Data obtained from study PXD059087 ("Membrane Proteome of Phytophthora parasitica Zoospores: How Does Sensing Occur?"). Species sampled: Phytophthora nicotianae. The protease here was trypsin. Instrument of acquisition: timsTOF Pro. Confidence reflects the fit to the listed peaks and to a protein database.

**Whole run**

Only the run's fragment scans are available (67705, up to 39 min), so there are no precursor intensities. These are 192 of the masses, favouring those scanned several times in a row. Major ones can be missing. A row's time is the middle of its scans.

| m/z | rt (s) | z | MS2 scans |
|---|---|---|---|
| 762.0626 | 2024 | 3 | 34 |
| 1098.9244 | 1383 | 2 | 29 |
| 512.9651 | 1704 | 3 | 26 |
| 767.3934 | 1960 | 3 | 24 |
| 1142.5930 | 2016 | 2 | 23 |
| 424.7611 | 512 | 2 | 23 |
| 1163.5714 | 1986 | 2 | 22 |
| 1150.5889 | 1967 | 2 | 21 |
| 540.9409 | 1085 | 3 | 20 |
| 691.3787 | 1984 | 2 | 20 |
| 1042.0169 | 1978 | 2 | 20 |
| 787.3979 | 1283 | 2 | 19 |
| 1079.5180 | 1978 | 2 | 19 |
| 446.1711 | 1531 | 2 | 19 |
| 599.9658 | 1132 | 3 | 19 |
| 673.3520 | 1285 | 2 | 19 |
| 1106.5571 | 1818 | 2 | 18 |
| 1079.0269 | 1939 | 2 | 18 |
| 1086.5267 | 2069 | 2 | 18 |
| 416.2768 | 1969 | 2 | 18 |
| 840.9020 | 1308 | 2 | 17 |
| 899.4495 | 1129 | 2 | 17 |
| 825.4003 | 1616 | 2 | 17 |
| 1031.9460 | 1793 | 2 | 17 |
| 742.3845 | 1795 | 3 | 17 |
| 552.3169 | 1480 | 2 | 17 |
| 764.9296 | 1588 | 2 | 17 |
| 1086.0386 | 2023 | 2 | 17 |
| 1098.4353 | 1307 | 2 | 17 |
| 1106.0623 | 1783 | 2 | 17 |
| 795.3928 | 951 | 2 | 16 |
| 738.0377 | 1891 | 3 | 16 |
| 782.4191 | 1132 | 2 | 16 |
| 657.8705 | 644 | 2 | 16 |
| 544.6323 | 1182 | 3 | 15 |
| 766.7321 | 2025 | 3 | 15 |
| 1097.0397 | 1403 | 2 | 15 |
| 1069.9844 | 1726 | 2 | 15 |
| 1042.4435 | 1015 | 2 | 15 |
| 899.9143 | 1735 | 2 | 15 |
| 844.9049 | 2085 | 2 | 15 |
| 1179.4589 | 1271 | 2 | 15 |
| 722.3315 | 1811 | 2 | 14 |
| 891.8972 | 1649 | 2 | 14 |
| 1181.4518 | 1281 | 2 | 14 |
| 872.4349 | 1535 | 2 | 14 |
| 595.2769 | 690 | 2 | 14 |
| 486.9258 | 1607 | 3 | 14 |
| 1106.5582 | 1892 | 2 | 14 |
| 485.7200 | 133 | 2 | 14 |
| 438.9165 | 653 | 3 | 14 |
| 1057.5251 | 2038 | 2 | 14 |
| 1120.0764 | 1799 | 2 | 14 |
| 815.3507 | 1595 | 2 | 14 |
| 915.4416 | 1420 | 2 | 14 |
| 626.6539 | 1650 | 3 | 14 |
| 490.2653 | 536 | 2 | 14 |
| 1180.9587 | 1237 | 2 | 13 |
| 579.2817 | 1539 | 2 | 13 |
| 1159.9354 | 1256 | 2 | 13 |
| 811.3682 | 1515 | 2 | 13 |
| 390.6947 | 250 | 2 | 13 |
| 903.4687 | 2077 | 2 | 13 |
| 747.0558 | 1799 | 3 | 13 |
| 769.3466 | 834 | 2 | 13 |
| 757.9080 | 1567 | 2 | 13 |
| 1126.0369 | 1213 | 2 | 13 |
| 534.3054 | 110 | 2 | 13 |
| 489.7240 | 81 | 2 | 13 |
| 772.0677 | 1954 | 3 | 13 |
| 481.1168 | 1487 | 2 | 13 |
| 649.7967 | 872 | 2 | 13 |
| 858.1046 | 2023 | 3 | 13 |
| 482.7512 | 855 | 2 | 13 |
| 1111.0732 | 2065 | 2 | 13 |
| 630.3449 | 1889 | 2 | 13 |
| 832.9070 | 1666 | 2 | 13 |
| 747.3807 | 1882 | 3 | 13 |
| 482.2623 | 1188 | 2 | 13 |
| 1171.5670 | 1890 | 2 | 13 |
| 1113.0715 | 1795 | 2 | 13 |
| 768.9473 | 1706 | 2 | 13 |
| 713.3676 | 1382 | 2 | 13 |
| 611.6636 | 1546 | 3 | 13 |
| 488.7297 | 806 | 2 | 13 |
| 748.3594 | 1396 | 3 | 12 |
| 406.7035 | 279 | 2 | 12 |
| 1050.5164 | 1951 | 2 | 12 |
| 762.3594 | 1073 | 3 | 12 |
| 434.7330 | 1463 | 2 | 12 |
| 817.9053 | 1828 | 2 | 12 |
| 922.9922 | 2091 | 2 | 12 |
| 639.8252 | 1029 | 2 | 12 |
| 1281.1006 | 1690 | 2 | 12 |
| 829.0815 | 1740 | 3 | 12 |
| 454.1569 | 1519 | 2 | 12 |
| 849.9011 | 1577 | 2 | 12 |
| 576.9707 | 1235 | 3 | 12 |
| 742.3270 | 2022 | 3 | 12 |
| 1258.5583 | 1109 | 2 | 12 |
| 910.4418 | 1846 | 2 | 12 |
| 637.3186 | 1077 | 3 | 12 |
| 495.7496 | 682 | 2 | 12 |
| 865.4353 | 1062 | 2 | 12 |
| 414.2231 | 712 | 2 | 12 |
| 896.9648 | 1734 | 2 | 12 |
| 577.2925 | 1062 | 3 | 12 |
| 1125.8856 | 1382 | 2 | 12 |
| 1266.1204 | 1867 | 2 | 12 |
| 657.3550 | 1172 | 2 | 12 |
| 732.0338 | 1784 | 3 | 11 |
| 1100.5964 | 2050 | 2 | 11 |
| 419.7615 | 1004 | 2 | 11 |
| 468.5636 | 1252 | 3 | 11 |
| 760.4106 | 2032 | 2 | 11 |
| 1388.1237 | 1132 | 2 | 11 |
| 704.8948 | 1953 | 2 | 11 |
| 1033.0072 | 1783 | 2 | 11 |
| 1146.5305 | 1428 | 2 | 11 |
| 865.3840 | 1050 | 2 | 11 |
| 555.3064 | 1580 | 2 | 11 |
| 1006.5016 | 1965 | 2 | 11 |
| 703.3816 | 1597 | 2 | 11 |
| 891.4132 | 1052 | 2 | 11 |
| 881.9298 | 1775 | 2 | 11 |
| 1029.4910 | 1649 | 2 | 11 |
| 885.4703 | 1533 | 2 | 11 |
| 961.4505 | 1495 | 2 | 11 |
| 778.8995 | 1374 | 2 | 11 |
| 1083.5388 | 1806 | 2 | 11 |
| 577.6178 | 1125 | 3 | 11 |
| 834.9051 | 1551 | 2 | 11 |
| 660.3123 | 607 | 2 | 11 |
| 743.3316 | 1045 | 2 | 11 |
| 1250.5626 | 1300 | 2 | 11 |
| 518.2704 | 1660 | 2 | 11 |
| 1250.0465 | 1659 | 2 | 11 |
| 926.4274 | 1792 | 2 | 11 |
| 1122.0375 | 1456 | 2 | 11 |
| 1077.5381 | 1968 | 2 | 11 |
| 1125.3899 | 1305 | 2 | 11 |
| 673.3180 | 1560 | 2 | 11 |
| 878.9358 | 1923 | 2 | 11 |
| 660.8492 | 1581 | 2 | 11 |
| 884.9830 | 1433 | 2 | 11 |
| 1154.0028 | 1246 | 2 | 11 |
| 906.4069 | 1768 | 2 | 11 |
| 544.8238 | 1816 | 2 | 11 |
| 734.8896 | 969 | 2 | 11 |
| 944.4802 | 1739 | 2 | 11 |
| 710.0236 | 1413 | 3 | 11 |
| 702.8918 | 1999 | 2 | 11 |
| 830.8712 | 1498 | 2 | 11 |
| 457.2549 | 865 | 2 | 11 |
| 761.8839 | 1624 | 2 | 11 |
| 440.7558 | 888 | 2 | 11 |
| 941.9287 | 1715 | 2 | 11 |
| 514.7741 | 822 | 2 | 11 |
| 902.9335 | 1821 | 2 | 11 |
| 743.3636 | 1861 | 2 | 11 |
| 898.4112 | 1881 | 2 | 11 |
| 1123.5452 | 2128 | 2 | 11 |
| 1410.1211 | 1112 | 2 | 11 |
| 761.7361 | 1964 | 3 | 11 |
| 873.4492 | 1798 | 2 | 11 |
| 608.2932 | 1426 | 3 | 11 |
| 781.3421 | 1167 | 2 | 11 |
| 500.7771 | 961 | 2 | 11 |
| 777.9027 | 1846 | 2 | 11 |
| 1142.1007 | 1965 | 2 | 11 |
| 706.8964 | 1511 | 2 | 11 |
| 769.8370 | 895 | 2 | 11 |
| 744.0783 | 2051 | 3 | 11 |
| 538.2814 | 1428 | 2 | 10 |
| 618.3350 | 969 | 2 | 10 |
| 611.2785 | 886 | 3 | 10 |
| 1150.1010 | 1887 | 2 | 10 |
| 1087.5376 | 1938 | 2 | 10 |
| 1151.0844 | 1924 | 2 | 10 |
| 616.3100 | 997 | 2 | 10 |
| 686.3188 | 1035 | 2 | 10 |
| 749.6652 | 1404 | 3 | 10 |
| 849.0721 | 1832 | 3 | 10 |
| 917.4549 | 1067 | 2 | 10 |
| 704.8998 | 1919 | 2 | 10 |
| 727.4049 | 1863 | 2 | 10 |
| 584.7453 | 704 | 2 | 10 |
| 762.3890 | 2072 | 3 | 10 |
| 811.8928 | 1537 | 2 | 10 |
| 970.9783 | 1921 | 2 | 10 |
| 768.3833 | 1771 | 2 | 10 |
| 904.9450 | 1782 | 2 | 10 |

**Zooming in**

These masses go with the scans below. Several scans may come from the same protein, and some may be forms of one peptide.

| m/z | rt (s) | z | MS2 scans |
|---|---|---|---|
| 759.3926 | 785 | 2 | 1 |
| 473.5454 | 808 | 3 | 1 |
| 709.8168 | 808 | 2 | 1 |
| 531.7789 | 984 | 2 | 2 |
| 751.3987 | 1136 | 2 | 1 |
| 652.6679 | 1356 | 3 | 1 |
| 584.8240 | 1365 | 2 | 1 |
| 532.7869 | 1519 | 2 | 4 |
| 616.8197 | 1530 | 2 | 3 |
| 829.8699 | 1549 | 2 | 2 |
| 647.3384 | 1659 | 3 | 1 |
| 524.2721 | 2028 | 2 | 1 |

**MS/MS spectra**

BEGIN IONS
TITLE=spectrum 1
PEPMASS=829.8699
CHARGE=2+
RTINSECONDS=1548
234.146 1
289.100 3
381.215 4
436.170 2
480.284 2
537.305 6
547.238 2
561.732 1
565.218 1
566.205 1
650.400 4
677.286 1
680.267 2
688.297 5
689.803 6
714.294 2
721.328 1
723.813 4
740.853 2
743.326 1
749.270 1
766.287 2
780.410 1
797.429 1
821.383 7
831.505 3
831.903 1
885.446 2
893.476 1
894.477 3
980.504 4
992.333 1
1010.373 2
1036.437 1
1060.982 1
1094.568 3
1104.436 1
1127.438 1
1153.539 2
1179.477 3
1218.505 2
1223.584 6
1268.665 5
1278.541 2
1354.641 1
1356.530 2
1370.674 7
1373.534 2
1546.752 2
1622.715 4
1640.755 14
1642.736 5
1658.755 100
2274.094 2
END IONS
Rank 1: C(+57.02)QFENSNEIGVFSK
Probability: 90%
Source protein: Eukaryotic translation initiation factor 6 (EIF6, W2JZ25)
Assignments: 1658.755 [parent]; 1370.674 [y12]; 537.305 [y5]; 1223.584 [y11]; 381.215 [y3]; 650.400 [y6]; 980.504 [y9]; 1094.568 [y10]; 1179.477 [b10]; 289.100 [b2]; 1278.541 [b11]; 766.287 [b6]; 740.853 [y13-H2O 2+]; 436.170 [b3]; 480.284 [y4]; 992.333 [b8-NH3]; 1104.436 [b9-H2O]; 234.146 [y2]; 749.270 [b6-NH3]; 893.476 [y8]; 565.218 [b4]

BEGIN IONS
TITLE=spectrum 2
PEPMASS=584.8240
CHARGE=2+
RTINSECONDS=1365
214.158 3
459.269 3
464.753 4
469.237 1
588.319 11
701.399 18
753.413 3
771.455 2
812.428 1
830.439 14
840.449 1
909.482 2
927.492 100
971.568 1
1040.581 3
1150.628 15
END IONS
Rank 1: QLPEIENAVR
Probability: 99%
Source protein: Uncharacterized protein (L917_15769, W2KJ48)
Assignments: 927.492 [y8]; 701.399 [y6]; 830.439 [y7]; 588.319 [y5]; 1040.581 [y9]; 214.158 [a2]; 459.269 [y4]; 909.482 [y8-H2O]; 812.428 [y7-H2O]

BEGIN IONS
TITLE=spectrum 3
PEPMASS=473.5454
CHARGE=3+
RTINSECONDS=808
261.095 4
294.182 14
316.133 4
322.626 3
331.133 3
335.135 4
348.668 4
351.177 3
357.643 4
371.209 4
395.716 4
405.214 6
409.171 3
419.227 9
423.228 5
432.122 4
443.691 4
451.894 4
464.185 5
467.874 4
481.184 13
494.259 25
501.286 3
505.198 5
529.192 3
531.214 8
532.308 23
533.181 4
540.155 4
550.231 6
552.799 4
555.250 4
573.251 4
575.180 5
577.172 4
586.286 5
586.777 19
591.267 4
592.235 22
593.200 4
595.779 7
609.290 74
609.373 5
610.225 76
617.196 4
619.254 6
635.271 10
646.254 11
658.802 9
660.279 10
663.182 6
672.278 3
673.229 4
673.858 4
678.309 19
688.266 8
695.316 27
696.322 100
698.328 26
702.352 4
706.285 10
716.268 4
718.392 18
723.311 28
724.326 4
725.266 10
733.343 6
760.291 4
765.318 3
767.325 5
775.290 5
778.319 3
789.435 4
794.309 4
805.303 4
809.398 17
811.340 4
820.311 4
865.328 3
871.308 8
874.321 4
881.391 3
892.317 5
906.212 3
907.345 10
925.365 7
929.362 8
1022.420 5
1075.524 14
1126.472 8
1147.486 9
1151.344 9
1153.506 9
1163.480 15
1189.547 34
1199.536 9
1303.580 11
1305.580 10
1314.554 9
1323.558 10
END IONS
Rank 1: DNNHELSDAEFK
Probability: 99%
Source protein: Uncharacterized protein (L917_15769, W2KJ48)
Assignments: 696.322 [y6]; 610.225 [b5]; 609.290 [y5]; 1189.547 [y10]; 723.311 [b6]; 695.316 [a6]; 494.259 [y4]; 678.309 [y6-H2O]; 809.398 [y7]; 294.182 [y2]; 1075.524 [y9]; 481.184 [b4]; 1303.580 [y11]; 907.345 [b8-H2O]; 706.285 [b6-NH3]; 925.365 [b8]; 405.214 [y3-H2O]; 423.228 [y3]; 593.200 [b5-NH3]; 591.267 [y5-H2O]; 467.874 [parent-NH3 3+]; 348.668 [y6 2+]

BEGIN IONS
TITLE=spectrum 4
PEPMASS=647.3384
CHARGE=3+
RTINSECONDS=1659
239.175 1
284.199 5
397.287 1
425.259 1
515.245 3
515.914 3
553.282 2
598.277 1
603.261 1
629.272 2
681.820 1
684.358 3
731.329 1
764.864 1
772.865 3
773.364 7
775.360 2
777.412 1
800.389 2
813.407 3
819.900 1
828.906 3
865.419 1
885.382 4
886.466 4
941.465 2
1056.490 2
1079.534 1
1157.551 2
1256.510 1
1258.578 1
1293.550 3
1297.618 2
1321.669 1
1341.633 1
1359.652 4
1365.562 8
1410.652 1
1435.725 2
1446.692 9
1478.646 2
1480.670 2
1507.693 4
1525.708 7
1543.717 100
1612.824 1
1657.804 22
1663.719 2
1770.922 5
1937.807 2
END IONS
Rank 1: GLLLPSTTTDQEMQHIR
Probability: 99%
Source protein: Eukaryotic translation initiation factor 6 (EIF6, W2JZ25)
Assignments: 1543.717 [y13]; 1446.692 [y12]; 1525.708 [y13-H2O]; 284.199 [b3]; 1359.652 [y11]; 684.358 [y5]; 828.906 [y14 2+]; 813.407 [y6]; 941.465 [y7]; 1056.490 [y8]; 1157.551 [y9]; 819.900 [y14-H2O 2+]; 1341.633 [y11-H2O]; 1258.578 [y10]; 603.261 [internal PSTTTD]; 425.259 [y3]; 397.287 [b4]

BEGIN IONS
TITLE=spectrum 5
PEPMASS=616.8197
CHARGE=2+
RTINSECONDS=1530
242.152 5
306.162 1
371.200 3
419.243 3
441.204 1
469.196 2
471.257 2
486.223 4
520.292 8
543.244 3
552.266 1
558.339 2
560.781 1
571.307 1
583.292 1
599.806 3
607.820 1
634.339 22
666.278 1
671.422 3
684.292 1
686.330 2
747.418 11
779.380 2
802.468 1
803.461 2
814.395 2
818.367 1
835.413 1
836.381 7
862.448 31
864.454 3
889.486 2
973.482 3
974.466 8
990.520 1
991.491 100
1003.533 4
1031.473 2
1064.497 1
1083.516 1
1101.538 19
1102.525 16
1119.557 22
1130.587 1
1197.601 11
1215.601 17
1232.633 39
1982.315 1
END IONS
Rank 1: LQEDLNTIMR
Probability: 99%
Source protein: Uncharacterized protein (L917_15769, W2KJ48)
Assignments: 991.491 [y8]; 1232.633 [parent]; 862.448 [y7]; 634.339 [y5]; 1119.557 [y9]; 1101.538 [y9-H2O]; 1102.525 [y9-NH3]; 747.418 [y6]; 520.292 [y4]; 974.466 [y8-NH3]; 242.152 [b2]; 486.223 [b4]; 973.482 [y8-H2O]; 419.243 [y3]; 469.196 [b4-NH3]; 814.395 [b7]; 607.820 [parent-H2O 2+]; 306.162 [y2]

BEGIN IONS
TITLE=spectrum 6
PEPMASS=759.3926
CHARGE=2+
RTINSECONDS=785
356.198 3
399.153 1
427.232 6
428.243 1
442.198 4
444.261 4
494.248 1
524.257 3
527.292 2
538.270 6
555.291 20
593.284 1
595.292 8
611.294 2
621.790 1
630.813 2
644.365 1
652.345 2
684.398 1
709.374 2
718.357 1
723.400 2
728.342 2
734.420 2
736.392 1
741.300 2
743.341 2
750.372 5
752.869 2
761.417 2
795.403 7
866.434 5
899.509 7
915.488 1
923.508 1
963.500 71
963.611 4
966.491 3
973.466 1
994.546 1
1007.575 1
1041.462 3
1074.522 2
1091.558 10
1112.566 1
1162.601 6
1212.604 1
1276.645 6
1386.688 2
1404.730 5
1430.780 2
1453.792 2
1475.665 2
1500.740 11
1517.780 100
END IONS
Rank 1: LQNAQPASIATTM(+15.99)R
Probability: 99%
Source protein: Eukaryotic translation initiation factor 6 (EIF6, W2JZ25)
Assignments: 1517.780 [parent]; 963.500 [y9]; 555.291 [b5]; 1091.558 [y10]; 595.292 [y5]; 795.403 [y7]; 427.232 [b4]; 1162.601 [y11]; 1276.645 [y12]; 538.270 [b5-NH3]; 866.434 [y8]; 356.198 [b3]; 524.257 [y4]; 1074.522 [y10-NH3]; 1386.688 [y13-H2O]; 652.345 [b6]; 923.508 [b9]; 994.546 [b10]

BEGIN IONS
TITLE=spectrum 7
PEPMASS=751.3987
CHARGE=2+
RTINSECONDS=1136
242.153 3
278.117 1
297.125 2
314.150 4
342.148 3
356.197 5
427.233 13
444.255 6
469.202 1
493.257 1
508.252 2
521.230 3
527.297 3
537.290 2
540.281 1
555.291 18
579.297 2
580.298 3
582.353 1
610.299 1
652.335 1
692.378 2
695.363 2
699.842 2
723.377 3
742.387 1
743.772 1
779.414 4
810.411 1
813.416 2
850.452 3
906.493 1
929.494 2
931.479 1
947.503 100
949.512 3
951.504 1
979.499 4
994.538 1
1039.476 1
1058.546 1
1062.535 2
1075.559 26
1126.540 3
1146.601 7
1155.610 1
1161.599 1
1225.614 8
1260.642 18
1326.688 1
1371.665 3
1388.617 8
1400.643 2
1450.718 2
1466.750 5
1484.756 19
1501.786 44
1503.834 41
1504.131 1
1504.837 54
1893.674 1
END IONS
Against scan 6, the neutral mass is about 15.99 Da lighter. Shared peaks include scan 6's b3, b4, b5, b6 and b10. Shifted by that mass: that scan's y5 to 579.297, y7 to 779.414, y8 to 850.452, y9 to 947.503, y10 to 1075.559.
Rank 1: LQNAQPASIATTMR
Probability: 99%
Source protein: Eukaryotic translation initiation factor 6 (EIF6, W2JZ25)
Assignments: 947.503 [y9]; 1501.786 [parent]; 1075.559 [y10]; 1260.642 [y12]; 555.291 [b5]; 427.233 [b4]; 1146.601 [y11]; 356.197 [b3]; 314.150 [internal QNA]; 779.414 [y7]; 1371.665 [y13-NH3]; 850.452 [y8]; 723.377 [b7]; 527.297 [a5]; 242.153 [b2]; 508.252 [y4]; 537.290 [b5-H2O]; 692.378 [y6]; 579.297 [y5]; 929.494 [y9-H2O]; 1058.546 [y10-NH3]; 652.335 [b6]; 742.387 [parent-H2O 2+]; 994.538 [b10]; 810.411 [b8]

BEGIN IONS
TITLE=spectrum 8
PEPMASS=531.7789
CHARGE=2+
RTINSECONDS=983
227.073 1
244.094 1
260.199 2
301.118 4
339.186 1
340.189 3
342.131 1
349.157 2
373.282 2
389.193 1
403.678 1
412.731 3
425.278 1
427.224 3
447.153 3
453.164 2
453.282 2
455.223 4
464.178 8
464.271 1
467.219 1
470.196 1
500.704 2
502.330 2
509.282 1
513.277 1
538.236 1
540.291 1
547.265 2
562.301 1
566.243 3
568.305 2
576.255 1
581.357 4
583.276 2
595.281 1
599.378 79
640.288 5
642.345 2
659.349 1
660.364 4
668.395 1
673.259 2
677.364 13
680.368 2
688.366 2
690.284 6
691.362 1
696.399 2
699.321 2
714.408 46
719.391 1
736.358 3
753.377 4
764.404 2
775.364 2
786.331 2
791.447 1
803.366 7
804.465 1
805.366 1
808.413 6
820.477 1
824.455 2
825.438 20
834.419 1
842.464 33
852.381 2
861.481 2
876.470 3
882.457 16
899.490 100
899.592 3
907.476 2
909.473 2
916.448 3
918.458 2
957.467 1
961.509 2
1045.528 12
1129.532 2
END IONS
Rank 1: YGQDPEILK
Probability: 99%
Source protein: Uncharacterized protein (L917_15769, W2KJ48)
Assignments: 899.490 [y8]; 599.378 [y5]; 714.408 [y6]; 842.464 [y7]; 825.438 [y7-NH3]; 882.457 [y8-NH3]; 464.178 [b4]; 803.366 [b7]; 690.284 [b6]; 301.118 [internal GQD]; 581.357 [y5-H2O]; 340.189 [internal PEI]; 916.448 [b8]; 447.153 [b4-NH3]; 412.731 [y7-H2O 2+]; 502.330 [y4]; 775.364 [a7]; 696.399 [y6-H2O]; 349.157 [b3]; 373.282 [y3]; 260.199 [y2]; 824.455 [y7-H2O]; 786.331 [b7-NH3]; 673.259 [b6-NH3]; 244.094 [internal QD]; 342.131 [internal DPE]

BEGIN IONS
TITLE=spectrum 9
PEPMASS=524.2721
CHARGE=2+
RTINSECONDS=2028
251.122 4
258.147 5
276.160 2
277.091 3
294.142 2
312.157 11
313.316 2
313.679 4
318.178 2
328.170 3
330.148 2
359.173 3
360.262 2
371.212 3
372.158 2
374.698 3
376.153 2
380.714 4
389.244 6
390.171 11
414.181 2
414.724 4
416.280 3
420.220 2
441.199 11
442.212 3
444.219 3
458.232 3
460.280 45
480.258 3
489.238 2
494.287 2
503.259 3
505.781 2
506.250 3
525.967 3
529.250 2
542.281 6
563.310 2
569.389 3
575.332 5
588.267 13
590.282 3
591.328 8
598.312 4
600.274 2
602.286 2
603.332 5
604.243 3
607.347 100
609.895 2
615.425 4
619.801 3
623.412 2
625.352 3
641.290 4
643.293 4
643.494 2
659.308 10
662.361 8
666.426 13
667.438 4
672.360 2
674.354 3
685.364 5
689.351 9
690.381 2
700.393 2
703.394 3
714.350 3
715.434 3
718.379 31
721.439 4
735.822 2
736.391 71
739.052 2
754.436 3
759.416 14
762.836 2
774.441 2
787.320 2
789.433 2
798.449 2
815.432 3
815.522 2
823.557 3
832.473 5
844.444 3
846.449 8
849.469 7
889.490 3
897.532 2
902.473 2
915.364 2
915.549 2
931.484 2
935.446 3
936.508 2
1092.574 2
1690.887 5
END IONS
Rank 1: (-17.03)-QSLEFALEK
Probability: 99%
Source protein: Uncharacterized protein (L917_15769, W2KJ48)
Assignments: 607.347 [y5]; 736.391 [y6]; 460.280 [y4]; 718.379 [y6-H2O]; 588.267 [b5]; 441.199 [b4]; 312.157 [b3]; 659.308 [b6]; 849.469 [y7]; 389.244 [y3]; 258.147 [y2-H2O]; 641.290 [b6-H2O]; 936.508 [y8]; 294.142 [b3-H2O]; 276.160 [y2]

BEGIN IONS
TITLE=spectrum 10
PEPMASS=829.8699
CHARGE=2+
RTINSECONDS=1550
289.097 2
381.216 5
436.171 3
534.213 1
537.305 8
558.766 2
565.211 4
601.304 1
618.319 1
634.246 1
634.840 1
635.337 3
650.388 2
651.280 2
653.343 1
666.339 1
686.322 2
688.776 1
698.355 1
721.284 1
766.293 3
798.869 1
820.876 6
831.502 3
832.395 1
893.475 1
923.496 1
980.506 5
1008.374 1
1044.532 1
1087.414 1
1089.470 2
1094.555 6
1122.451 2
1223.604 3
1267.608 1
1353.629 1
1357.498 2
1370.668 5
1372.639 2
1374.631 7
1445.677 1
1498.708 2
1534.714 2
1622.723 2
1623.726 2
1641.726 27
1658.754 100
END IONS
The same precursor as scan 1 and at about the same time. The peaks in common include that scan's y3, y5, y6, y8, y9, y10, y11 and y12.
Rank 1: C(+57.02)QFENSNEIGVFSK
Probability: 90%
Source protein: Eukaryotic translation initiation factor 6 (EIF6, W2JZ25)
Assignments: 1658.754 [parent]; 537.305 [y5]; 1094.555 [y10]; 820.876 [parent-H2O 2+]; 381.216 [y3]; 1370.668 [y12]; 980.506 [y9]; 565.211 [b4]; 1223.604 [y11]; 436.171 [b3]; 766.293 [b6]; 289.097 [b2]; 650.388 [y6]; 1122.451 [b9]; 1498.708 [y13]; 893.475 [y8]; 1353.629 [y12-NH3]

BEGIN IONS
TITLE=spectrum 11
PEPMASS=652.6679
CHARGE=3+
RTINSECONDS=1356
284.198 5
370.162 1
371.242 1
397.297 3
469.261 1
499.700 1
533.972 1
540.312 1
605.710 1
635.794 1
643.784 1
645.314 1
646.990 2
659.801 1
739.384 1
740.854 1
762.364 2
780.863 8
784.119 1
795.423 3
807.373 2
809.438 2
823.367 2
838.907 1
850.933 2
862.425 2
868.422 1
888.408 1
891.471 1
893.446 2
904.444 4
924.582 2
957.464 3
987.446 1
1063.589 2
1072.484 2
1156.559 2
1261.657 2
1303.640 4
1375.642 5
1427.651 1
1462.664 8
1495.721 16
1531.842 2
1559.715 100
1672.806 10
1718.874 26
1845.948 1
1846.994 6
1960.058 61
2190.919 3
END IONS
Compared with scan 4, the neutral mass is about 15.99 Da heavier. The peaks in common include that scan's b3. Shifted by that mass: scan 4's y7 to 957.464, y8 to 1072.484, y11 to 1375.642, y12 to 1462.664, y13 to 1559.715.
Rank 1: GLLLPSTTTDQEM(+15.99)QHIR
Probability: 90%
Source protein: Eukaryotic translation initiation factor 6 (EIF6, W2JZ25)
Assignments: 1559.715 [y13]; 1495.721 [y13-CH4SO]; 1672.806 [y14]; 1462.664 [y12]; 284.198 [b3]; 1375.642 [y11]; 957.464 [y7]; 1072.484 [y8]; 893.446 [y15 2+]; 646.990 [parent-NH3 3+]

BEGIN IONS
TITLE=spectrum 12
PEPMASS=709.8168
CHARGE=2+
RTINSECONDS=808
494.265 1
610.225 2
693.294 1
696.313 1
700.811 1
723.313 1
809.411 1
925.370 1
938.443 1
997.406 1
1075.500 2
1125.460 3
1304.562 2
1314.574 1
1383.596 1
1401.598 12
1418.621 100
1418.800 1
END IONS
Same neutral mass as scan 3, at another charge and at about the same time. Recurring here: that scan's b5, b6, b8, y4, y6, y7 and y9.
Rank 1: DNNHELSDAEFK
Probability: 90%
Source protein: Uncharacterized protein (L917_15769, W2KJ48)
Assignments: 1418.621 [parent]; 1125.460 [b10]; 610.225 [b5]; 1075.500 [y9]; 809.411 [y7]; 696.313 [y6]; 938.443 [y8]; 723.313 [b6]; 925.370 [b8]; 494.265 [y4]; 700.811 [parent-H2O 2+]

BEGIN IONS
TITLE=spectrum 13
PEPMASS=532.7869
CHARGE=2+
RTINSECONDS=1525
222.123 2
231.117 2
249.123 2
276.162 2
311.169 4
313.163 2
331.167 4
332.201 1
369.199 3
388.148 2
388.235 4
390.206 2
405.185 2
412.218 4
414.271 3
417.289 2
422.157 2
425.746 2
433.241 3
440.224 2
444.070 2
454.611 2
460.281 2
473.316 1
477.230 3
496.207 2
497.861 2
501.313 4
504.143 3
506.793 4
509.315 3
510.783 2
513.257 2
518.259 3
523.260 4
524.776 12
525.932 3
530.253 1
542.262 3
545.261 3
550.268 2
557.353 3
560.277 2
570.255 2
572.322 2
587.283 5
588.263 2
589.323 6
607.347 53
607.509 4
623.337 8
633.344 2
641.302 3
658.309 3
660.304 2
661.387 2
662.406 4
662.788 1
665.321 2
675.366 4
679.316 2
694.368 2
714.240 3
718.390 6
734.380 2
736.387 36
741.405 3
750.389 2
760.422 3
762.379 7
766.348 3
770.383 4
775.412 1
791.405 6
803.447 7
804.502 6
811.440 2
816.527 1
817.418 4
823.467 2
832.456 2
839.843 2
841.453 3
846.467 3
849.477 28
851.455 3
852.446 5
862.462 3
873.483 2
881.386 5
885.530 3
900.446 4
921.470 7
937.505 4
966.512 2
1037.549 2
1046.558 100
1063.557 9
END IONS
Against scan 9, this peptide measures about 17.03 Da heavier. Shared peaks include scan 9's y4, y5, y6 and y7.
Rank 1: QSLEFALEK
Probability: 95%
Source protein: Uncharacterized protein (L917_15769, W2KJ48)
Assignments: 607.347 [y5]; 736.387 [y6]; 849.477 [y7]; 718.390 [y6-H2O]; 589.323 [y5-H2O]; 587.283 [b5-H2O]; 900.446 [b8-H2O]; 311.169 [b3-H2O]; 658.309 [b6-H2O]; 460.281 [y4]; 588.263 [b5-NH3]; 832.456 [y7-NH3]

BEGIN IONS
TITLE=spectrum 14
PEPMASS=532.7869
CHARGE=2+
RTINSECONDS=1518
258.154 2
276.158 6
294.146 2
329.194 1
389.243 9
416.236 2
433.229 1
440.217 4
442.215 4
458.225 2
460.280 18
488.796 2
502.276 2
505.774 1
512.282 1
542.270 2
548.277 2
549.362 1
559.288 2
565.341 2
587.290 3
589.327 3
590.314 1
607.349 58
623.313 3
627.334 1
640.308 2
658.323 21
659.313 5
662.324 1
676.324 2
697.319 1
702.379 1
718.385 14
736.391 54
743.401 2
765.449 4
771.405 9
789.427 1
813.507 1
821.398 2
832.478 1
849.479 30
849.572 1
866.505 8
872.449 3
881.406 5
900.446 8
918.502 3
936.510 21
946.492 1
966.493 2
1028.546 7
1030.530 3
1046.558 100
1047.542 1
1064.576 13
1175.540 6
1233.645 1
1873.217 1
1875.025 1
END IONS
The same precursor as scan 13 and at about the same time. Recurring here: that scan's y4, y5, y6 and y7.
Rank 1: QSLEFALEK
Probability: 99%
Source protein: Uncharacterized protein (L917_15769, W2KJ48)
Assignments: 607.349 [y5]; 736.391 [y6]; 849.479 [y7]; 936.510 [y8]; 658.323 [b6-H2O]; 460.280 [y4]; 718.385 [y6-H2O]; 1064.576 [parent]; 771.405 [b7-H2O]; 389.243 [y3]; 900.446 [b8-H2O]; 276.158 [y2]; 659.313 [b6-NH3]; 440.217 [b4-H2O]; 587.290 [b5-H2O]; 918.502 [y8-H2O]; 416.236 [y7-H2O 2+]; 458.225 [b4]; 789.427 [b7]; 590.314 [y5-NH3]

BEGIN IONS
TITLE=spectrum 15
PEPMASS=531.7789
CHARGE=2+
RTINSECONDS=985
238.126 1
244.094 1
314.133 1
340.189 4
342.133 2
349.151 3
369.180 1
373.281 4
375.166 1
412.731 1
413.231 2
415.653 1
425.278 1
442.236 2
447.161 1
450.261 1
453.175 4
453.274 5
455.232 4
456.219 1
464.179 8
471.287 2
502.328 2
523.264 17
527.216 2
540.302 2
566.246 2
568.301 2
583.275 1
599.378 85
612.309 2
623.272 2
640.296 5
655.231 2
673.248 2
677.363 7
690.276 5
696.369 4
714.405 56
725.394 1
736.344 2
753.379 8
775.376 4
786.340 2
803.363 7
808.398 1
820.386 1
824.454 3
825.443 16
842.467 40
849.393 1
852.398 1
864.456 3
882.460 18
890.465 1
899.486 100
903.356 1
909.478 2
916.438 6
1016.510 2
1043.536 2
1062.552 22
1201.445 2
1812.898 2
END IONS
The same precursor as scan 8 and at about the same time. Shared peaks include scan 8's b7, b8, y3, y4, y5, y6, y7 and y8.
Rank 1: YGQDPEILK
Probability: 99%
Source protein: Uncharacterized protein (L917_15769, W2KJ48)
Assignments: 899.486 [y8]; 599.378 [y5]; 714.405 [y6]; 842.467 [y7]; 1062.552 [parent]; 882.460 [y8-NH3]; 523.264 [parent-NH3 2+]; 825.443 [y7-NH3]; 464.179 [b4]; 803.363 [b7]; 916.438 [b8]; 690.276 [b6]; 453.274 [internal PEIL]; 340.189 [internal PEI]; 373.281 [y3]; 824.454 [y7-H2O]; 349.151 [b3]; 502.328 [y4]; 786.340 [b7-NH3]; 342.133 [internal DPE]; 673.248 [b6-NH3]; 412.731 [y7-H2O 2+]; 244.094 [internal QD]

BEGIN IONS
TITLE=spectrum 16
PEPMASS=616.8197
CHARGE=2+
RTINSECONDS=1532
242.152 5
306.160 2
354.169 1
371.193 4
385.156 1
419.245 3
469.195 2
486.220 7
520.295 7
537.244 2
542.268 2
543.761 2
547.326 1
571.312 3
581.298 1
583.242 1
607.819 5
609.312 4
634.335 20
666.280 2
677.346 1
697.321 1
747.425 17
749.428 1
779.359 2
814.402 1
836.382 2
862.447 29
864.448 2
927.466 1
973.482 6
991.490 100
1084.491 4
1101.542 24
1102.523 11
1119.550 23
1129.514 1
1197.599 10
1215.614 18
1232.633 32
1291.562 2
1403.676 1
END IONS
The same precursor as scan 5 and at about the same time. Shared peaks include scan 5's y2, y3, y4, y5, y6, y7, y8 and y9.
Rank 1: LQEDLNTIMR
Probability: 99%
Source protein: Uncharacterized protein (L917_15769, W2KJ48)
Assignments: 991.490 [y8]; 1232.633 [parent]; 862.447 [y7]; 1101.542 [y9-H2O]; 1119.550 [y9]; 634.335 [y5]; 747.425 [y6]; 1102.523 [y9-NH3]; 520.295 [y4]; 486.220 [b4]; 973.482 [y8-H2O]; 242.152 [b2]; 607.819 [parent-H2O 2+]; 371.193 [b3]; 419.245 [y3]; 306.160 [y2]; 469.195 [b4-NH3]; 581.298 [b5-H2O]; 354.169 [b3-NH3]; 814.402 [b7]

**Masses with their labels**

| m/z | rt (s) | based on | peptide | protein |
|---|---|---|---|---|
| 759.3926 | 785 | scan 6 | LQNAQPASIATTM(+15.99)R | EIF6 |
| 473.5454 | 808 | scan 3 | DNNHELSDAEFK | Uncharacterized protein (W2KJ48) |
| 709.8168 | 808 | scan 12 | DNNHELSDAEFK | Uncharacterized protein (W2KJ48) |
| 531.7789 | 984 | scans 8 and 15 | YGQDPEILK | Uncharacterized protein (W2KJ48) |
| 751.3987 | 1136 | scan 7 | LQNAQPASIATTMR | EIF6 |
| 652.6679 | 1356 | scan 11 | GLLLPSTTTDQEM(+15.99)QHIR | EIF6 |
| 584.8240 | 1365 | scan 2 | QLPEIENAVR | Uncharacterized protein (W2KJ48) |
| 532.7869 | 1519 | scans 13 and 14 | QSLEFALEK | Uncharacterized protein (W2KJ48) |
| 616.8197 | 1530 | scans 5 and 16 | LQEDLNTIMR | Uncharacterized protein (W2KJ48) |
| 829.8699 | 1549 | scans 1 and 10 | C(+57.02)QFENSNEIGVFSK | EIF6 |
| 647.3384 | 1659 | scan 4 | GLLLPSTTTDQEMQHIR | EIF6 |
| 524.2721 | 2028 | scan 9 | (-17.03)-QSLEFALEK | Uncharacterized protein (W2KJ48) |

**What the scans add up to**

- Scans 1, 4, 6, 7, 10 and 11: 3 peptides of Eukaryotic translation initiation factor 6 (EIF6, W2JZ25). These scans cover residues 5-18, 69-85 and 224-237 of its 245 residues.
- Scans 2, 3, 5, 8, 9, 12, 13, 14, 15 and 16: 5 peptides of Uncharacterized protein (L917_15769, W2KJ48). These scans cover residues 121-130, 135-146 and 173-200 of its 322 residues.